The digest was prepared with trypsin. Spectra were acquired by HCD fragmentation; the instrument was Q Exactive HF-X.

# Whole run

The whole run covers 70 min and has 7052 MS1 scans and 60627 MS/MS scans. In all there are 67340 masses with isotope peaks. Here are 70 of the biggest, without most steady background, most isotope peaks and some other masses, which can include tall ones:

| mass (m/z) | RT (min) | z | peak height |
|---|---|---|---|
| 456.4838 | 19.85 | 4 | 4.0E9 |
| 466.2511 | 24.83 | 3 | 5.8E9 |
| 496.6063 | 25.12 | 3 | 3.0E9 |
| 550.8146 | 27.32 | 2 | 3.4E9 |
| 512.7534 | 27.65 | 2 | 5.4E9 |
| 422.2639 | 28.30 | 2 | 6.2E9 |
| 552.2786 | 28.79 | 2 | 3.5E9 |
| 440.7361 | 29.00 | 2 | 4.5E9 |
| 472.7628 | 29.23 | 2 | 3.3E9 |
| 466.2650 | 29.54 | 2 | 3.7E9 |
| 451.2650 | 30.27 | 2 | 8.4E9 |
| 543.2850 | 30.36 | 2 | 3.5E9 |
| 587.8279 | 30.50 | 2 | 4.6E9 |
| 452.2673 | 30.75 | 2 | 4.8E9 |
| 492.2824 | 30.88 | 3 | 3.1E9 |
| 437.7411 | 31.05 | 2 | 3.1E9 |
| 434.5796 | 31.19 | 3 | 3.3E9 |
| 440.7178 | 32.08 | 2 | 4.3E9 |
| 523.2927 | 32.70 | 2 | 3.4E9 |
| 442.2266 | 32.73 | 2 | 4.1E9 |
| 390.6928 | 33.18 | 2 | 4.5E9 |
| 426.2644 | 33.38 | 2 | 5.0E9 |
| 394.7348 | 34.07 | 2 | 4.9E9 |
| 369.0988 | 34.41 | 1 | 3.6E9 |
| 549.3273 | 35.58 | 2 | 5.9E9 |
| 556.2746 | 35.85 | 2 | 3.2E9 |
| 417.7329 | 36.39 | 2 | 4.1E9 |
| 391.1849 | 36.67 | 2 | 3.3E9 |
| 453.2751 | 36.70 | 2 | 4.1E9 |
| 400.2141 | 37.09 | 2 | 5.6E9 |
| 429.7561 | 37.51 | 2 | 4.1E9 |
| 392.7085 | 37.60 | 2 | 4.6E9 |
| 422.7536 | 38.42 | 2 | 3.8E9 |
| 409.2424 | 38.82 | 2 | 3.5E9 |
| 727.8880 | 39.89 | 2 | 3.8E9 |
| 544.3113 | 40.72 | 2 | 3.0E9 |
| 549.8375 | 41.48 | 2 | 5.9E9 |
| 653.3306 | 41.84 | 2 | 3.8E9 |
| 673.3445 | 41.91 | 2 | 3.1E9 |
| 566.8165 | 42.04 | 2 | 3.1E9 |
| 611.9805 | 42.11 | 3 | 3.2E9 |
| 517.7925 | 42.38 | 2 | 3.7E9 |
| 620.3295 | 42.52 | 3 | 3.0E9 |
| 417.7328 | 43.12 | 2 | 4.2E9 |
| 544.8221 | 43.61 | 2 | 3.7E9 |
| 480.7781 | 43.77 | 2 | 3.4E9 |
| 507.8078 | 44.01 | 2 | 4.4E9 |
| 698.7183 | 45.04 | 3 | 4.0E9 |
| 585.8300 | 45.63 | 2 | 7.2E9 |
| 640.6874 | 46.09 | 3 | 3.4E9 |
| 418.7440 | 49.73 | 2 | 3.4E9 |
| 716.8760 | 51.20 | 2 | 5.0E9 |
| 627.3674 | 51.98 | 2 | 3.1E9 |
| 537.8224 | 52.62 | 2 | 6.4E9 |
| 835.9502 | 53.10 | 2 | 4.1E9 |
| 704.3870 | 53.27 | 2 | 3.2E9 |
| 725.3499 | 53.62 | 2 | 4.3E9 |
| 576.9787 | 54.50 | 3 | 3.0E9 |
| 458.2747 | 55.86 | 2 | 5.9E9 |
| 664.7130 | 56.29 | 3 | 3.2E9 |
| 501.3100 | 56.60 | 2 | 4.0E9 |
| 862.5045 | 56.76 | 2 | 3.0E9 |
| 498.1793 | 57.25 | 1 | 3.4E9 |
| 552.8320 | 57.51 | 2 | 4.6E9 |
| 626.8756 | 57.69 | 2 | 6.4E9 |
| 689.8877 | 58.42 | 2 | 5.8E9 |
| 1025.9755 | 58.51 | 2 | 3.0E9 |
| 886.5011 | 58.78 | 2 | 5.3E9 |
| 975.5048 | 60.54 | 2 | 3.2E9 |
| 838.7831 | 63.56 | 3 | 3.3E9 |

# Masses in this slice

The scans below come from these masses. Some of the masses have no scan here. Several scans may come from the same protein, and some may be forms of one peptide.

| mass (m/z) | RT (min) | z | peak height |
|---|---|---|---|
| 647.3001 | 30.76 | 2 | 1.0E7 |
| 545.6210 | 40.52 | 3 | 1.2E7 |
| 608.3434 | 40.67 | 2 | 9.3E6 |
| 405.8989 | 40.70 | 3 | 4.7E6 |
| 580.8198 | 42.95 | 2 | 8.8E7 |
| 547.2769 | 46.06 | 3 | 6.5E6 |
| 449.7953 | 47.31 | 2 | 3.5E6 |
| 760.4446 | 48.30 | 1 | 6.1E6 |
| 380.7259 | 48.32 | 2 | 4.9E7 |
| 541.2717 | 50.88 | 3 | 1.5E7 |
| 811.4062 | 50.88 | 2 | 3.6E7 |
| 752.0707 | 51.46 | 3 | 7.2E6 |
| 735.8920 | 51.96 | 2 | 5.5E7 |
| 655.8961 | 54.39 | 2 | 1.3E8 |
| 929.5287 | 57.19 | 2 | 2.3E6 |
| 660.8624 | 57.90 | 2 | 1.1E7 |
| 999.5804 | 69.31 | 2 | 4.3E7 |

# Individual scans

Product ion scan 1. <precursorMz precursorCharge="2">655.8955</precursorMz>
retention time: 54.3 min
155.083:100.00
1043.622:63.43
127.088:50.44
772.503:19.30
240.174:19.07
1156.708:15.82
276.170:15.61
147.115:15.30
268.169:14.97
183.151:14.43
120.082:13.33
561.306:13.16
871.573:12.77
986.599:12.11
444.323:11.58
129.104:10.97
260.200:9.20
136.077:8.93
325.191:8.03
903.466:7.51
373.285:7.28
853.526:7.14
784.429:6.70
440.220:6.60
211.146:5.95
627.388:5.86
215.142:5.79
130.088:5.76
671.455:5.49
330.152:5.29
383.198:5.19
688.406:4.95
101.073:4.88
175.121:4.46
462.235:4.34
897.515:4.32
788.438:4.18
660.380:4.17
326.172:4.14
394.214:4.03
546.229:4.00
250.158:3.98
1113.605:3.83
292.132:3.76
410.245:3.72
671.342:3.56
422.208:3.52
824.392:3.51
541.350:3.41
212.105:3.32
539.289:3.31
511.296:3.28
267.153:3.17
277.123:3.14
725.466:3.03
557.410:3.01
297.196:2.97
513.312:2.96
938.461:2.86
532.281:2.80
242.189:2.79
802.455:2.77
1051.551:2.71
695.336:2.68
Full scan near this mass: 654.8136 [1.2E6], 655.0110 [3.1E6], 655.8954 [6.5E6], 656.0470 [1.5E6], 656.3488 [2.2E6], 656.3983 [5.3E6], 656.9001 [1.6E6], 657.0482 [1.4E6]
Call: GPIGDVTNIALIK (confidence 99%)
Fragment ions: 127.088 -> a2, 129.104 -> y1-H2O, 130.088 -> y1-NH3, 147.115 -> y1, 155.083 -> b2, 183.151 -> internal PI-CO, 211.146 -> internal PI, 240.174 -> a3, 242.189 -> y2-H2O, 250.158 -> b3-H2O, 260.200 -> y2, 268.169 -> b3, 297.196 -> a4, 325.191 -> b4, 373.285 -> y3, 383.198 -> internal PIGD, 422.208 -> b5-H2O, 440.220 -> b5, 444.323 -> y4, 511.296 -> a6, 513.312 -> y10-H2O 2+, 539.289 -> b6, 557.410 -> y5, 627.388 -> y12 2+, 671.455 -> y6, 772.503 -> y7, 871.573 -> y8, 986.599 -> y9, 1043.622 -> y10, 1156.708 -> y11

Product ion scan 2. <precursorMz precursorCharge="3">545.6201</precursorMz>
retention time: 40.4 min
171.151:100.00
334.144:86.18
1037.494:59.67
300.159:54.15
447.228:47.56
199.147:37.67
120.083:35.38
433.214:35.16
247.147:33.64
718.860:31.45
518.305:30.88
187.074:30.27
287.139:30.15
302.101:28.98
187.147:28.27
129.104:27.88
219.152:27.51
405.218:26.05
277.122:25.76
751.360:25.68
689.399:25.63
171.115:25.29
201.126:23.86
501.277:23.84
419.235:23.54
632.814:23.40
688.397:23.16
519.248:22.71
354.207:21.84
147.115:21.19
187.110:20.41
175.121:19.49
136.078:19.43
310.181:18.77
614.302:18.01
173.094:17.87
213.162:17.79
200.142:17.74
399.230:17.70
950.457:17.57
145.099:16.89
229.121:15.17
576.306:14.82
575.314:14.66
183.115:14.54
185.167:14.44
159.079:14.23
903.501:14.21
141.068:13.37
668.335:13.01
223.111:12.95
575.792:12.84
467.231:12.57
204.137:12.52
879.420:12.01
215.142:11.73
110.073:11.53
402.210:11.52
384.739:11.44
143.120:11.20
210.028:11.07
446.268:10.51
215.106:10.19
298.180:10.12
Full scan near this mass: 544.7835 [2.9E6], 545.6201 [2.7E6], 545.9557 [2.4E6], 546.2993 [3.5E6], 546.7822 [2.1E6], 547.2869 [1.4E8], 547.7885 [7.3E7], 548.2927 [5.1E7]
Call: VVTANISAQHFYER (confidence 99%)
Fragment ions: 110.073 -> imm H, 120.083 -> imm F, 136.078 -> imm Y, 171.151 -> a2, 175.121 -> y1, 199.147 -> b2, 287.139 -> y2-NH3, 467.231 -> y3, 519.248 -> y8 2+, 575.792 -> y9 2+, 576.306 -> b11-NH3 2+, 614.302 -> y4, 632.814 -> y10 2+, 668.335 -> y11 2+, 718.860 -> y12 2+, 751.360 -> y5, 879.420 -> y6, 950.457 -> y7, 1037.494 -> y8

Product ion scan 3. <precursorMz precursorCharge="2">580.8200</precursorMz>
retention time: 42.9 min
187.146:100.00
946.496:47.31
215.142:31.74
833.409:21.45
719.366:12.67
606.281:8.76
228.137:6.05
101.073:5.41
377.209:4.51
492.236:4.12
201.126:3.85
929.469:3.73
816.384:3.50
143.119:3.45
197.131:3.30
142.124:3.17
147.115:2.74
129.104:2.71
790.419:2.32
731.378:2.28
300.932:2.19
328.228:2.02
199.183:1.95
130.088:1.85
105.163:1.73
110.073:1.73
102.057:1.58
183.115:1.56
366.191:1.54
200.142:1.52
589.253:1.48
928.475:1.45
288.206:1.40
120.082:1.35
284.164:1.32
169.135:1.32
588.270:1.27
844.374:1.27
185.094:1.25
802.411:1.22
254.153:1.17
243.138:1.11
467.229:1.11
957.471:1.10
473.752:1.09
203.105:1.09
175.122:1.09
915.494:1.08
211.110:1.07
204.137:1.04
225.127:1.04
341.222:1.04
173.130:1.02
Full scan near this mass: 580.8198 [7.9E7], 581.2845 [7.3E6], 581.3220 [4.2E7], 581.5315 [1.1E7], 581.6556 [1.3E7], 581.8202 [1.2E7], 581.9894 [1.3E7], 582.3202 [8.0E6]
Call: TILNLNDTEK (confidence 99%)
Fragment ions: 102.057 -> imm E, 129.104 -> y1-H2O, 130.088 -> y1-NH3, 147.115 -> y1, 187.146 -> a2, 197.131 -> b2-H2O, 200.142 -> internal LN-CO, 215.142 -> b2, 228.137 -> internal LN, 328.228 -> b3, 341.222 -> internal ILN, 377.209 -> y3, 473.752 -> y8 2+, 492.236 -> y4, 588.270 -> y5-H2O, 589.253 -> y5-NH3, 606.281 -> y5, 719.366 -> y6, 816.384 -> y7-NH3, 833.409 -> y7, 929.469 -> y8-NH3, 946.496 -> y8

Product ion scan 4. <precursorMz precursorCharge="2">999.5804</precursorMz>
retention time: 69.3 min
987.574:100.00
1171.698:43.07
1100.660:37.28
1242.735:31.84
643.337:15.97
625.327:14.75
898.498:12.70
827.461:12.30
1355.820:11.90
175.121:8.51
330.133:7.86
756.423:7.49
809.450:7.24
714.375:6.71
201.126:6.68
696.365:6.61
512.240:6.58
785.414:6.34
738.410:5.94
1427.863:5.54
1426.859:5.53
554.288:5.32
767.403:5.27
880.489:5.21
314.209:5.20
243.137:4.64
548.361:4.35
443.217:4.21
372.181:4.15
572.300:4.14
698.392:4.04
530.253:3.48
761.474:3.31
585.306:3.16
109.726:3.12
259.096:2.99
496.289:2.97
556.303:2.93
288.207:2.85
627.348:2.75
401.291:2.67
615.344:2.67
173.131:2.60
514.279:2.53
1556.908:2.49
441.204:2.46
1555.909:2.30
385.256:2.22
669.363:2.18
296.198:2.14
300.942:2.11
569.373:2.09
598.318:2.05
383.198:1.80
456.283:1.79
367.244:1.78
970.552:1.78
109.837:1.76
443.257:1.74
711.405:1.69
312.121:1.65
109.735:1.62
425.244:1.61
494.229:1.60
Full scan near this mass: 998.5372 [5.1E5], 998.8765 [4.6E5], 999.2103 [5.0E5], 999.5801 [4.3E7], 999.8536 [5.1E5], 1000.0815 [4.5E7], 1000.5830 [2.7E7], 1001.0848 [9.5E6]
Call: SLIEEALAALPENVFLIR (confidence 50%) / SLLEEALAALPENVFLIR (confidence 50%)
Fragment ions (best match): 173.131 -> a2, 175.121 -> y1, 201.126 -> b2, 243.137 -> internal IE, 259.096 -> internal EE, 288.207 -> y2, 296.198 -> b3-H2O, 312.121 -> internal EEA-H2O, 314.209 -> b3, 330.133 -> internal EEA, 372.181 -> internal IEE, 401.291 -> y3, 425.244 -> b4-H2O, 443.217 -> internal IEEA, 443.257 -> b4, 548.361 -> y4, 554.288 -> b5-H2O, 572.300 -> b5, 615.344 -> a6, 625.327 -> b6-H2O, 643.337 -> b6, 738.410 -> b7-H2O, 756.423 -> b7, 761.474 -> y6, 809.450 -> b8-H2O, 827.461 -> b8, 880.489 -> b9-H2O, 898.498 -> b9, 970.552 -> y8-NH3, 987.574 -> y8, 1100.660 -> y9, 1171.698 -> y10, 1242.735 -> y11, 1355.820 -> y12, 1426.859 -> y13, 1427.863 -> y13 M+1, 1555.909 -> y14, 1556.908 -> y14 M+1

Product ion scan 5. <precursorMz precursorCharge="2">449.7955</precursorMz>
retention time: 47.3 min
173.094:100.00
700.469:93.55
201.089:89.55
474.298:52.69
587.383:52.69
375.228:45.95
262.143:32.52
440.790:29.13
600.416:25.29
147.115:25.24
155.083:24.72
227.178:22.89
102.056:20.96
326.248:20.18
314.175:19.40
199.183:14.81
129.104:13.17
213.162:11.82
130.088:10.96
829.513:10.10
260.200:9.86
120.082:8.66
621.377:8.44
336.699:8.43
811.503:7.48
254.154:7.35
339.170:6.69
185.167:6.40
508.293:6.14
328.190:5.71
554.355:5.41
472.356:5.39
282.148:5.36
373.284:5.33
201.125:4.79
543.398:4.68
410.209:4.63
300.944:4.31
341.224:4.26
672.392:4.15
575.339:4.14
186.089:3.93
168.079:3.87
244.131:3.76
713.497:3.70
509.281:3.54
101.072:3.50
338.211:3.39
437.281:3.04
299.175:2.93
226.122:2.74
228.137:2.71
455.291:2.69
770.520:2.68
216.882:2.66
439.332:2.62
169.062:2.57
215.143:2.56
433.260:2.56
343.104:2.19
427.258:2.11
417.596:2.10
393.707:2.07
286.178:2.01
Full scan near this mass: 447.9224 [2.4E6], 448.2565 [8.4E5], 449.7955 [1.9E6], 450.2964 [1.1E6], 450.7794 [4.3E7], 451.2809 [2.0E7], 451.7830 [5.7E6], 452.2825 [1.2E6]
Call: QGIGAVLLK (confidence 99%)
Fragment ions: 101.072 -> a1, 129.104 -> y1-H2O, 130.088 -> y1-NH3, 147.115 -> y1, 168.079 -> b2-H2O, 169.062 -> b2-NH3, 186.089 -> b2, 260.200 -> y2, 282.148 -> b3-NH3, 299.175 -> b3, 339.170 -> b4-NH3, 373.284 -> y3, 410.209 -> b5-NH3, 440.790 -> p-H2O 2+, 472.356 -> y4, 508.293 -> b6-H2O, 509.281 -> b6-NH3, 543.398 -> y5, 600.416 -> y6, 621.377 -> b7-H2O, 713.497 -> y7, 770.520 -> y8
Probably mixed in: AELLVLDK (2+, m/z 450.78): 201.089 -> b2, 262.143 -> y2, 314.175 -> b3, 375.228 -> y3, 427.258 -> b4, 474.298 -> y4, 587.383 -> y5, 700.469 -> y6, 829.513 -> y7

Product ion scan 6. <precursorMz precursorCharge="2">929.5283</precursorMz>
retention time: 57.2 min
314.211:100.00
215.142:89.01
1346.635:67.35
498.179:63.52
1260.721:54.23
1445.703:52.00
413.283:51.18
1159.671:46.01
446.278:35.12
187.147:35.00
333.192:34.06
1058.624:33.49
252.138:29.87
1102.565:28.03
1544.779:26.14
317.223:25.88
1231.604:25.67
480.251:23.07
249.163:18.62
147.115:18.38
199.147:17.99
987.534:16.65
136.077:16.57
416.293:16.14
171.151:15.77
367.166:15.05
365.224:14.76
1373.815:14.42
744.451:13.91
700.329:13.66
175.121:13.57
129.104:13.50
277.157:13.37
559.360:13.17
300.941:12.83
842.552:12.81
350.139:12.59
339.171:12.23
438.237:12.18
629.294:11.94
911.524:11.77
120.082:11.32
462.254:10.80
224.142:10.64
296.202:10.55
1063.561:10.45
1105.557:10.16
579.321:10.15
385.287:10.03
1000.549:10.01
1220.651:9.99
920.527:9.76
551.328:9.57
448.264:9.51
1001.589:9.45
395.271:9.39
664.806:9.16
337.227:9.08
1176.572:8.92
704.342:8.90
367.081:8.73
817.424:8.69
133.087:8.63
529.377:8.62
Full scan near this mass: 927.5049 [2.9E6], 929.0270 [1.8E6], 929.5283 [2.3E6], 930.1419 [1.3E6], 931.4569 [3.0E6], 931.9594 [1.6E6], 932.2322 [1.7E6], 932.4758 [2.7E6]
Call: unknown

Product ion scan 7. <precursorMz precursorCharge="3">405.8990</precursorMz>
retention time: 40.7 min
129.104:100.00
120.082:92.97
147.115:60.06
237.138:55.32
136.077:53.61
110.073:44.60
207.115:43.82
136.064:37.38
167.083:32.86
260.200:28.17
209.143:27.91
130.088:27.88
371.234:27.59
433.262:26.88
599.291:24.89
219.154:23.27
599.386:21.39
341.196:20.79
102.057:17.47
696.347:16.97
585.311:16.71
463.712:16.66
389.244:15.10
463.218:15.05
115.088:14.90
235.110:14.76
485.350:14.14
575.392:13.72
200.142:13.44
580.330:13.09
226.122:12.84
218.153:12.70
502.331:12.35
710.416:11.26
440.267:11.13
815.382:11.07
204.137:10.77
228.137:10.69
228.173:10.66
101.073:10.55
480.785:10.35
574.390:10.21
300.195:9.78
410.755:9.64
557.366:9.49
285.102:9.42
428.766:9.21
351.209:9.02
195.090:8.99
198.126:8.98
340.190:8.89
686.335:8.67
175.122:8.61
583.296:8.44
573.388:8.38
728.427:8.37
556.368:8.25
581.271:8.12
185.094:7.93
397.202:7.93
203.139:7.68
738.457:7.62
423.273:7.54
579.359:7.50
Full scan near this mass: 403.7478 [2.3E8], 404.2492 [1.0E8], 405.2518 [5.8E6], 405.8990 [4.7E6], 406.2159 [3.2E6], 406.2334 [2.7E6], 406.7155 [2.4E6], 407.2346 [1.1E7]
Call: EMVKEPLELK (confidence 99%)
Fragment ions: 102.057 -> a1, 129.104 -> y1-H2O, 130.088 -> y1-NH3, 147.115 -> y1, 260.200 -> y2, 300.195 -> y5 2+, 340.190 -> internal EPL, 371.234 -> y3-H2O, 389.244 -> y3, 428.766 -> y7 2+, 502.331 -> y4, 599.291 -> b5-H2O, 599.386 -> y5, 696.347 -> b6-H2O, 710.416 -> y6-H2O, 728.427 -> y6
Probably mixed in: HVPVFVQEDMVGHK (4+, m/z 406.22): 237.138 -> b2, 341.196 -> y3, 433.262 -> b4, 440.267 -> y4, 580.330 -> b5, 686.335 -> y6, 815.382 -> y7

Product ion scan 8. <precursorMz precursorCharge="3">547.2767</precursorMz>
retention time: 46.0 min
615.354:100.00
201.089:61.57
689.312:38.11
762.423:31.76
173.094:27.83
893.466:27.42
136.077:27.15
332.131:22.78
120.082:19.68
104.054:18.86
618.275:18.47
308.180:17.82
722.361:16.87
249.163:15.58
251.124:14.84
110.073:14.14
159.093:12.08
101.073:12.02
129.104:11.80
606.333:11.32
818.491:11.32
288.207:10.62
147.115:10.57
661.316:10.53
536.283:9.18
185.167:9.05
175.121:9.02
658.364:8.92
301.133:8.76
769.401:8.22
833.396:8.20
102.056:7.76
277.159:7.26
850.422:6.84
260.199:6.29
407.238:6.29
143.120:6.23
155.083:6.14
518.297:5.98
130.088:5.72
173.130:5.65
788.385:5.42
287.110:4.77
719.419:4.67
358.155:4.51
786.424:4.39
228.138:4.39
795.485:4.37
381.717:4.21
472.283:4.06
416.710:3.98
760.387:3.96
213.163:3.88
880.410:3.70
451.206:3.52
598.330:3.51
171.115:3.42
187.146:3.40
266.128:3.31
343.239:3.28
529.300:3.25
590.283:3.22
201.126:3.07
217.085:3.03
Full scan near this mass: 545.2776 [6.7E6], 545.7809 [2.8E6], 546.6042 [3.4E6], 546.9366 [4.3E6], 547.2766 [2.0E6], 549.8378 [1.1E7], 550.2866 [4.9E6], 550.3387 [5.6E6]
Call: HYGPYAVQWEM[Oxidation]LK picked at isotope +2 (confidence 99%)
Fragment ions: 101.073 -> imm Q, 102.056 -> imm E, 104.054 -> imm M, 110.073 -> imm H, 129.104 -> y1-H2O, 130.088 -> y1-NH3, 136.077 -> imm Y, 147.115 -> y1, 159.093 -> imm W, 260.199 -> y2, 301.133 -> b2, 343.239 -> y3-CH4SO, 358.155 -> b3, 407.238 -> y3, 416.710 -> y6-H2O 2+, 472.283 -> y4-CH4SO, 536.283 -> y4, 590.283 -> a5, 618.275 -> b5, 658.364 -> y5-CH4SO, 661.316 -> a6, 689.312 -> b6, 722.361 -> y5, 760.387 -> a7, 786.424 -> y6-CH4SO, 788.385 -> b7, 833.396 -> y6-NH3, 850.422 -> y6

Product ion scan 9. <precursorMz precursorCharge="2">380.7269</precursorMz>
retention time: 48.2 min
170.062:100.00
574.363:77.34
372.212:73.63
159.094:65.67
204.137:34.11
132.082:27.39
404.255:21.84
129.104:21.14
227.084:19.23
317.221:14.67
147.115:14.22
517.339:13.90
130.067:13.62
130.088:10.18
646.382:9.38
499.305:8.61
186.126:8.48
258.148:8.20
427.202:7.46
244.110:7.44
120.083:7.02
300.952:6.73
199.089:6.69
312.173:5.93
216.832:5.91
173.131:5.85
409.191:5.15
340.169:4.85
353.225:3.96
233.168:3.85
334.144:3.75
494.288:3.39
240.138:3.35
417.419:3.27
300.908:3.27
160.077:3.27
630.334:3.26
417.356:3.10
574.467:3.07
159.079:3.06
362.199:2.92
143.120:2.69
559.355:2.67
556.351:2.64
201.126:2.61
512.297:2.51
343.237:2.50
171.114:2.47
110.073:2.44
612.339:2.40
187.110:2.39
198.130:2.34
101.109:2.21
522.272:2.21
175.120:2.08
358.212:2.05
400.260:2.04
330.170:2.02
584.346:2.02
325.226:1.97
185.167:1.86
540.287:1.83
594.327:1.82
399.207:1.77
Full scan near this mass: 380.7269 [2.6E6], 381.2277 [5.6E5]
Call: WGLSLGK (confidence 99%)
Fragment ions: 101.109 -> imm K, 129.104 -> y1-H2O, 130.088 -> y1-NH3, 143.120 -> internal GL-CO, 147.115 -> y1, 159.094 -> imm W, 171.114 -> internal GL, 173.131 -> internal LS-CO, 186.126 -> y2-H2O, 187.110 -> y2-NH3, 201.126 -> internal LS, 204.137 -> y2, 240.138 -> internal GLS-H2O, 244.110 -> b2, 258.148 -> internal GLS, 317.221 -> y3, 372.212 -> p-NH3 2+, 404.255 -> y4, 517.339 -> y5, 556.351 -> y6-H2O, 574.363 -> y6

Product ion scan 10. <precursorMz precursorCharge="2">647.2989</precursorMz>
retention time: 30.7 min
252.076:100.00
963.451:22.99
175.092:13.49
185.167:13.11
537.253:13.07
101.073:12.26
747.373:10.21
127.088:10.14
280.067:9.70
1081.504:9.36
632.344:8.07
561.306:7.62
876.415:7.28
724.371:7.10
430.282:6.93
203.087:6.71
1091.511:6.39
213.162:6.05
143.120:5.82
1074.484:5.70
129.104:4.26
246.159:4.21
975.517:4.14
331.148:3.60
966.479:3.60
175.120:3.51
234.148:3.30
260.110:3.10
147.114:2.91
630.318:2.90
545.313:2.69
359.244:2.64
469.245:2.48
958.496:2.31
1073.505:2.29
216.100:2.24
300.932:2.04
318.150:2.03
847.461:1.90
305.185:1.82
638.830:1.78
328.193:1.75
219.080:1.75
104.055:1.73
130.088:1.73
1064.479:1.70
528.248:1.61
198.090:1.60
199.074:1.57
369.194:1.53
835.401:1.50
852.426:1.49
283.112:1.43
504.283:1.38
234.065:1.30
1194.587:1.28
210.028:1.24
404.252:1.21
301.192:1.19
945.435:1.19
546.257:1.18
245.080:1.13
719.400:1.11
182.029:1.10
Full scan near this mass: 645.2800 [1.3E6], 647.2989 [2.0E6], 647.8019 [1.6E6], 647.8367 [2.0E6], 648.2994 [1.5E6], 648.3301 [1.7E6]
Call: AMQSEDSDALAR (confidence 99%)
Fragment ions: 101.073 -> imm Q, 104.055 -> imm M, 175.092 -> a2, 175.120 -> y1, 203.087 -> b2, 246.159 -> y2, 331.148 -> b3, 359.244 -> y3, 430.282 -> y4, 537.253 -> y10-H2O 2+, 545.313 -> y5, 546.257 -> y10 2+, 632.344 -> y6, 747.373 -> y7, 876.415 -> y8, 945.435 -> y9-H2O, 963.451 -> y9, 1073.505 -> y10-H2O, 1074.484 -> y10-NH3, 1091.511 -> y10
Probably mixed in: VLDNQYGGNVSK (2+, m/z 647.34): 147.114 -> y1, 213.162 -> b2, 234.148 -> y2, 328.193 -> b3, 504.283 -> y5, 561.306 -> y6, 724.371 -> y7, 852.426 -> y8, 966.479 -> y9, 1081.504 -> y10, 1194.587 -> y11

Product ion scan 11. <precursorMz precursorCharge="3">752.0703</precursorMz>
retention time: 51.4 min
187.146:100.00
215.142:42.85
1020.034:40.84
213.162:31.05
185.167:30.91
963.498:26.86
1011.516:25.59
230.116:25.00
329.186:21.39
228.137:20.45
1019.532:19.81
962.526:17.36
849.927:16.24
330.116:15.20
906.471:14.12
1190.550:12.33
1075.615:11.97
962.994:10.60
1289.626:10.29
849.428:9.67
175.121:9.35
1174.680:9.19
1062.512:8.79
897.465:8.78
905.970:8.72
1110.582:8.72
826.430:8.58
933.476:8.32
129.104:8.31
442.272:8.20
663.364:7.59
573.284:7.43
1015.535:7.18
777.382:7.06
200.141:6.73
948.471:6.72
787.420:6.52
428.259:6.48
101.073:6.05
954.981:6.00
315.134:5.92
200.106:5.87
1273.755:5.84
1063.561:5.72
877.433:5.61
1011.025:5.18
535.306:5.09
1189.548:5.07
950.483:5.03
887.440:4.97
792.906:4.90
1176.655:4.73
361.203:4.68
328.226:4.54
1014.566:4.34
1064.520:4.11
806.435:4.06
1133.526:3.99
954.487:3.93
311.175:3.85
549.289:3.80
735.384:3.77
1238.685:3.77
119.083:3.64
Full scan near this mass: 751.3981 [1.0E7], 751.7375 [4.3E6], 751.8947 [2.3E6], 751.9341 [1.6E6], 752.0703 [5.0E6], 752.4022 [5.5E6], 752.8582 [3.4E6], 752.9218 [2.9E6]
Call: TILNLNDTEKVNAYQNFVR picked at isotope +2 (confidence 98%)
Fragment ions: 101.073 -> imm Q, 175.121 -> y1, 187.146 -> a2, 215.142 -> b2, 328.226 -> b3, 442.272 -> b4, 535.306 -> y4, 663.364 -> y5, 826.430 -> y6, 849.428 -> y14 2+, 849.927 -> y14 2+ M+1, 897.465 -> y7, 905.970 -> y15 2+, 906.471 -> y15 2+ M+1, 954.487 -> y16-NH3 2+, 954.981 -> y16-NH3 2+ M+1, 962.994 -> y16 2+, 963.498 -> y16 2+ M+1, 1011.025 -> y17-NH3 2+, 1011.516 -> y8, 1019.532 -> y17 2+, 1020.034 -> y17 2+ M+1, 1110.582 -> y9, 1238.685 -> y10

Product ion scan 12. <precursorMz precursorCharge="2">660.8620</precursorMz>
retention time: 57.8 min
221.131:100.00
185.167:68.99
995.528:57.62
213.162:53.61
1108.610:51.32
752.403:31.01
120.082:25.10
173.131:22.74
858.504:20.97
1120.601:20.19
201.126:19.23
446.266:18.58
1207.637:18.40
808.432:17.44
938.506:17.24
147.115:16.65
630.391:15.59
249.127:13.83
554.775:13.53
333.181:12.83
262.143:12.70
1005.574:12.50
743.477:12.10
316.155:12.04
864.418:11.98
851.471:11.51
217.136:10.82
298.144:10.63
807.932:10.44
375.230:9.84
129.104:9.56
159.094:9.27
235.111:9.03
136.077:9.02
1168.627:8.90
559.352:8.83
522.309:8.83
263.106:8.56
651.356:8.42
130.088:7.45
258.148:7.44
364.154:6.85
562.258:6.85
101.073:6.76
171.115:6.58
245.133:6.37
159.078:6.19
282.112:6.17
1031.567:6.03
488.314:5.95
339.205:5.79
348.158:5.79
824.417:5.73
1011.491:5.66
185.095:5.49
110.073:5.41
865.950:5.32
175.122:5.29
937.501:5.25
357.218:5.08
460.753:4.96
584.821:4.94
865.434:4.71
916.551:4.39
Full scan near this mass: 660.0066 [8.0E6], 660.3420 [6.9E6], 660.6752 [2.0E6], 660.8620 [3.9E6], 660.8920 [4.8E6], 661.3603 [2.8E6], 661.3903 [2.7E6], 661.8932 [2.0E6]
Call: LSDFDLAILGEK (confidence 99%)
Fragment ions: 120.082 -> imm F, 129.104 -> y1-H2O, 130.088 -> y1-NH3, 147.115 -> y1, 173.131 -> a2, 201.126 -> b2, 258.148 -> y2-H2O, 298.144 -> b3-H2O, 316.155 -> b3, 333.181 -> y3, 446.266 -> y4, 559.352 -> y5, 630.391 -> y6, 743.477 -> y7, 858.504 -> y8, 1005.574 -> y9, 1120.601 -> y10, 1207.637 -> y11
Probably mixed in: LVIGSVTEFVTR (2+, m/z 660.89): 175.122 -> y1, 213.162 -> b2, 522.309 -> y4, 651.356 -> y5, 752.403 -> y6, 851.471 -> y7, 938.506 -> y8, 995.528 -> y9, 1108.610 -> y10

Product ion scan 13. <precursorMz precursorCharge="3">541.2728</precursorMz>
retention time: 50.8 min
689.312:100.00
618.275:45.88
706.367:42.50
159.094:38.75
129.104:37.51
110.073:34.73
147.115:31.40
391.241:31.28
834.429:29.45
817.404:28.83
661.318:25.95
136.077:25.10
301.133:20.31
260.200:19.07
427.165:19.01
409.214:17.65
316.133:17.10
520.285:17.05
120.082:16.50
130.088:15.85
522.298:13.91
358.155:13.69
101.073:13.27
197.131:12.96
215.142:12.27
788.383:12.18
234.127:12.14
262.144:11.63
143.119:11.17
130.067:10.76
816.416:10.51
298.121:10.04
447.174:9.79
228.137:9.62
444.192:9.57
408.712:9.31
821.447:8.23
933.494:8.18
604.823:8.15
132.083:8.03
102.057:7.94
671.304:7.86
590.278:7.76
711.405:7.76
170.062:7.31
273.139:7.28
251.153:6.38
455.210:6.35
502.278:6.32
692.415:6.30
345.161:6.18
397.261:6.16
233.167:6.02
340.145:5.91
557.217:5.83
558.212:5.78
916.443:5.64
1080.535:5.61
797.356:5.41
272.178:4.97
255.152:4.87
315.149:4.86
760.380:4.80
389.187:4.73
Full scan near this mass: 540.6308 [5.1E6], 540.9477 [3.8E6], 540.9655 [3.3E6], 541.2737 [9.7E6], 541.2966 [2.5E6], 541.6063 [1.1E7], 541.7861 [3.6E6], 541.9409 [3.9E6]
Call: HYGPYAVQWEMLK (confidence 99%)
Fragment ions: 101.073 -> imm Q, 102.057 -> imm E, 110.073 -> imm H, 129.104 -> y1-H2O, 130.088 -> y1-NH3, 136.077 -> imm Y, 147.115 -> y1, 159.094 -> imm W, 228.137 -> internal VQ, 260.200 -> y2, 273.139 -> a2, 298.121 -> internal WE-H2O, 301.133 -> b2, 315.149 -> internal QW, 316.133 -> internal WE, 340.145 -> b3-H2O, 345.161 -> b6 2+, 358.155 -> b3, 389.187 -> internal GPYA, 391.241 -> y3, 408.712 -> y6-H2O 2+, 444.192 -> internal QWE, 447.174 -> internal WEM, 455.210 -> b4, 502.278 -> y4-H2O, 520.285 -> y4, 590.278 -> a5, 618.275 -> b5, 661.318 -> a6, 671.304 -> b6-H2O, 689.312 -> b6, 706.367 -> y5, 788.383 -> b7, 816.416 -> y6-H2O, 817.404 -> y6-NH3, 834.429 -> y6, 916.443 -> b8, 933.494 -> y7

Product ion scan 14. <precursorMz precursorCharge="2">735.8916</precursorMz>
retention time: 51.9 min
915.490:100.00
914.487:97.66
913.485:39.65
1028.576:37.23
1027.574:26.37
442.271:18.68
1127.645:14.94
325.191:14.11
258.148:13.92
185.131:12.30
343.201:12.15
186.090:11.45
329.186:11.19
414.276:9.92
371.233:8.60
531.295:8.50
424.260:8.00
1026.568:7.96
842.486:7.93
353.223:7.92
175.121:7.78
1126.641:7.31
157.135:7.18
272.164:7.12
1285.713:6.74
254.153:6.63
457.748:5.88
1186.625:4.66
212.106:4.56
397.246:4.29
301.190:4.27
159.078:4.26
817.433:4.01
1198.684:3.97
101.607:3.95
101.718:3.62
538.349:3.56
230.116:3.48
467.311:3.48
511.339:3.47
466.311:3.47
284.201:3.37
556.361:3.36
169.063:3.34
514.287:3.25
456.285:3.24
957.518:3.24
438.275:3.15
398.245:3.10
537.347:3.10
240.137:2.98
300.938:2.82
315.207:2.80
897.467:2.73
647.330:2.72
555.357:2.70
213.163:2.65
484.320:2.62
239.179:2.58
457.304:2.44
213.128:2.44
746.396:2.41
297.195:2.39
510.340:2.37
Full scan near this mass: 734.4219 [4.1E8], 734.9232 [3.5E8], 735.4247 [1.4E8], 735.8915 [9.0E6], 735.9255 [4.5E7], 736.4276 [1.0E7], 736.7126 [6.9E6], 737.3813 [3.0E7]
Call: GQVTQDPLWGELK (confidence 90%)
Fragment ions: 169.063 -> b2-NH3, 186.090 -> b2, 371.233 -> y3-H2O, 842.486 -> y7, 957.518 -> y8, 1186.625 -> y10

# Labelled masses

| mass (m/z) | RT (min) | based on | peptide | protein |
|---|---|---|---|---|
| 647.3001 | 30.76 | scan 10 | AMQSEDSDALAR | GNAT family N-acetyltransferase (A0AB35FYQ5) |
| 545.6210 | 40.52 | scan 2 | VVTANISAQHFYER | a variant or close relative of GNAT family N-acetyltransferase (A0AB35FYQ5) |
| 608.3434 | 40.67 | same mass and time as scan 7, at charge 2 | EMVKEPLELK | GNAT family N-acetyltransferase (A0AB35FYQ5) |
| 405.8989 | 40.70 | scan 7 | EMVKEPLELK | GNAT family N-acetyltransferase (A0AB35FYQ5) |
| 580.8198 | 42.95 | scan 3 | TILNLNDTEK | Peptidoglycan bridge formation glycyltransferase FemA/FemB family protein (A0AB35G1I1) |
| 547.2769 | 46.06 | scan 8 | HYGPYAVQWEM[Oxidation]LK picked at isotope +2 | Peptidoglycan bridge formation glycyltransferase FemA/FemB family protein (A0AB35G1I1) |
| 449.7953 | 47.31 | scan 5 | QGIGAVLLK | GNAT family N-acetyltransferase (A0AB35FYQ5) |
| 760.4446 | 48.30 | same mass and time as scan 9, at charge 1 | WGLSLGK | Peptidoglycan bridge formation glycyltransferase FemA/FemB family protein (A0AB35G1I1) |
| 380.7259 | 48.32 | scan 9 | WGLSLGK | Peptidoglycan bridge formation glycyltransferase FemA/FemB family protein (A0AB35G1I1) |
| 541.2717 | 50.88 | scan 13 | HYGPYAVQWEMLK | Peptidoglycan bridge formation glycyltransferase FemA/FemB family protein (A0AB35G1I1) |
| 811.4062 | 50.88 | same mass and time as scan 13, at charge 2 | HYGPYAVQWEMLK | Peptidoglycan bridge formation glycyltransferase FemA/FemB family protein (A0AB35G1I1) |
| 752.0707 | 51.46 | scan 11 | TILNLNDTEKVNAYQNFVR picked at isotope +2 | Peptidoglycan bridge formation glycyltransferase FemA/FemB family protein (A0AB35G1I1) |
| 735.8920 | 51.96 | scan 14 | GQVTQDPLWGELK | Peptidoglycan bridge formation glycyltransferase FemA/FemB family protein (A0AB35G1I1) |
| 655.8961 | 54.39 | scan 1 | GPIGDVTNIALIK | Peptidoglycan bridge formation glycyltransferase FemA/FemB family protein (A0AB35G1I1) |
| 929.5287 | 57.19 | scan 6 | unlabelled | - |
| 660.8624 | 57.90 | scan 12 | LSDFDLAILGEK | GNAT family N-acetyltransferase (A0AB35FYQ5) |
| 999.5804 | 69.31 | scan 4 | SLIEEALAALPENVFLIR (I or L uncertain) | Peptidoglycan bridge formation glycyltransferase FemA/FemB family protein (A0AB35G1I1) |

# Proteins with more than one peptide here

- Scans 1, 3, 4, 8, 9, 11, 13 and 14: 7 peptides of Peptidoglycan bridge formation glycyltransferase FemA/FemB family protein (KII88_08975, A0AB35G1I1). These scans cover residues 2-20, 25-37, 76-106 and 272-291 of its 345 residues.
- Scans 2, 5, 7, 10 and 12: 5 peptides of GNAT family N-acetyltransferase (KII88_03995, A0AB35FYQ5) or of its close relatives.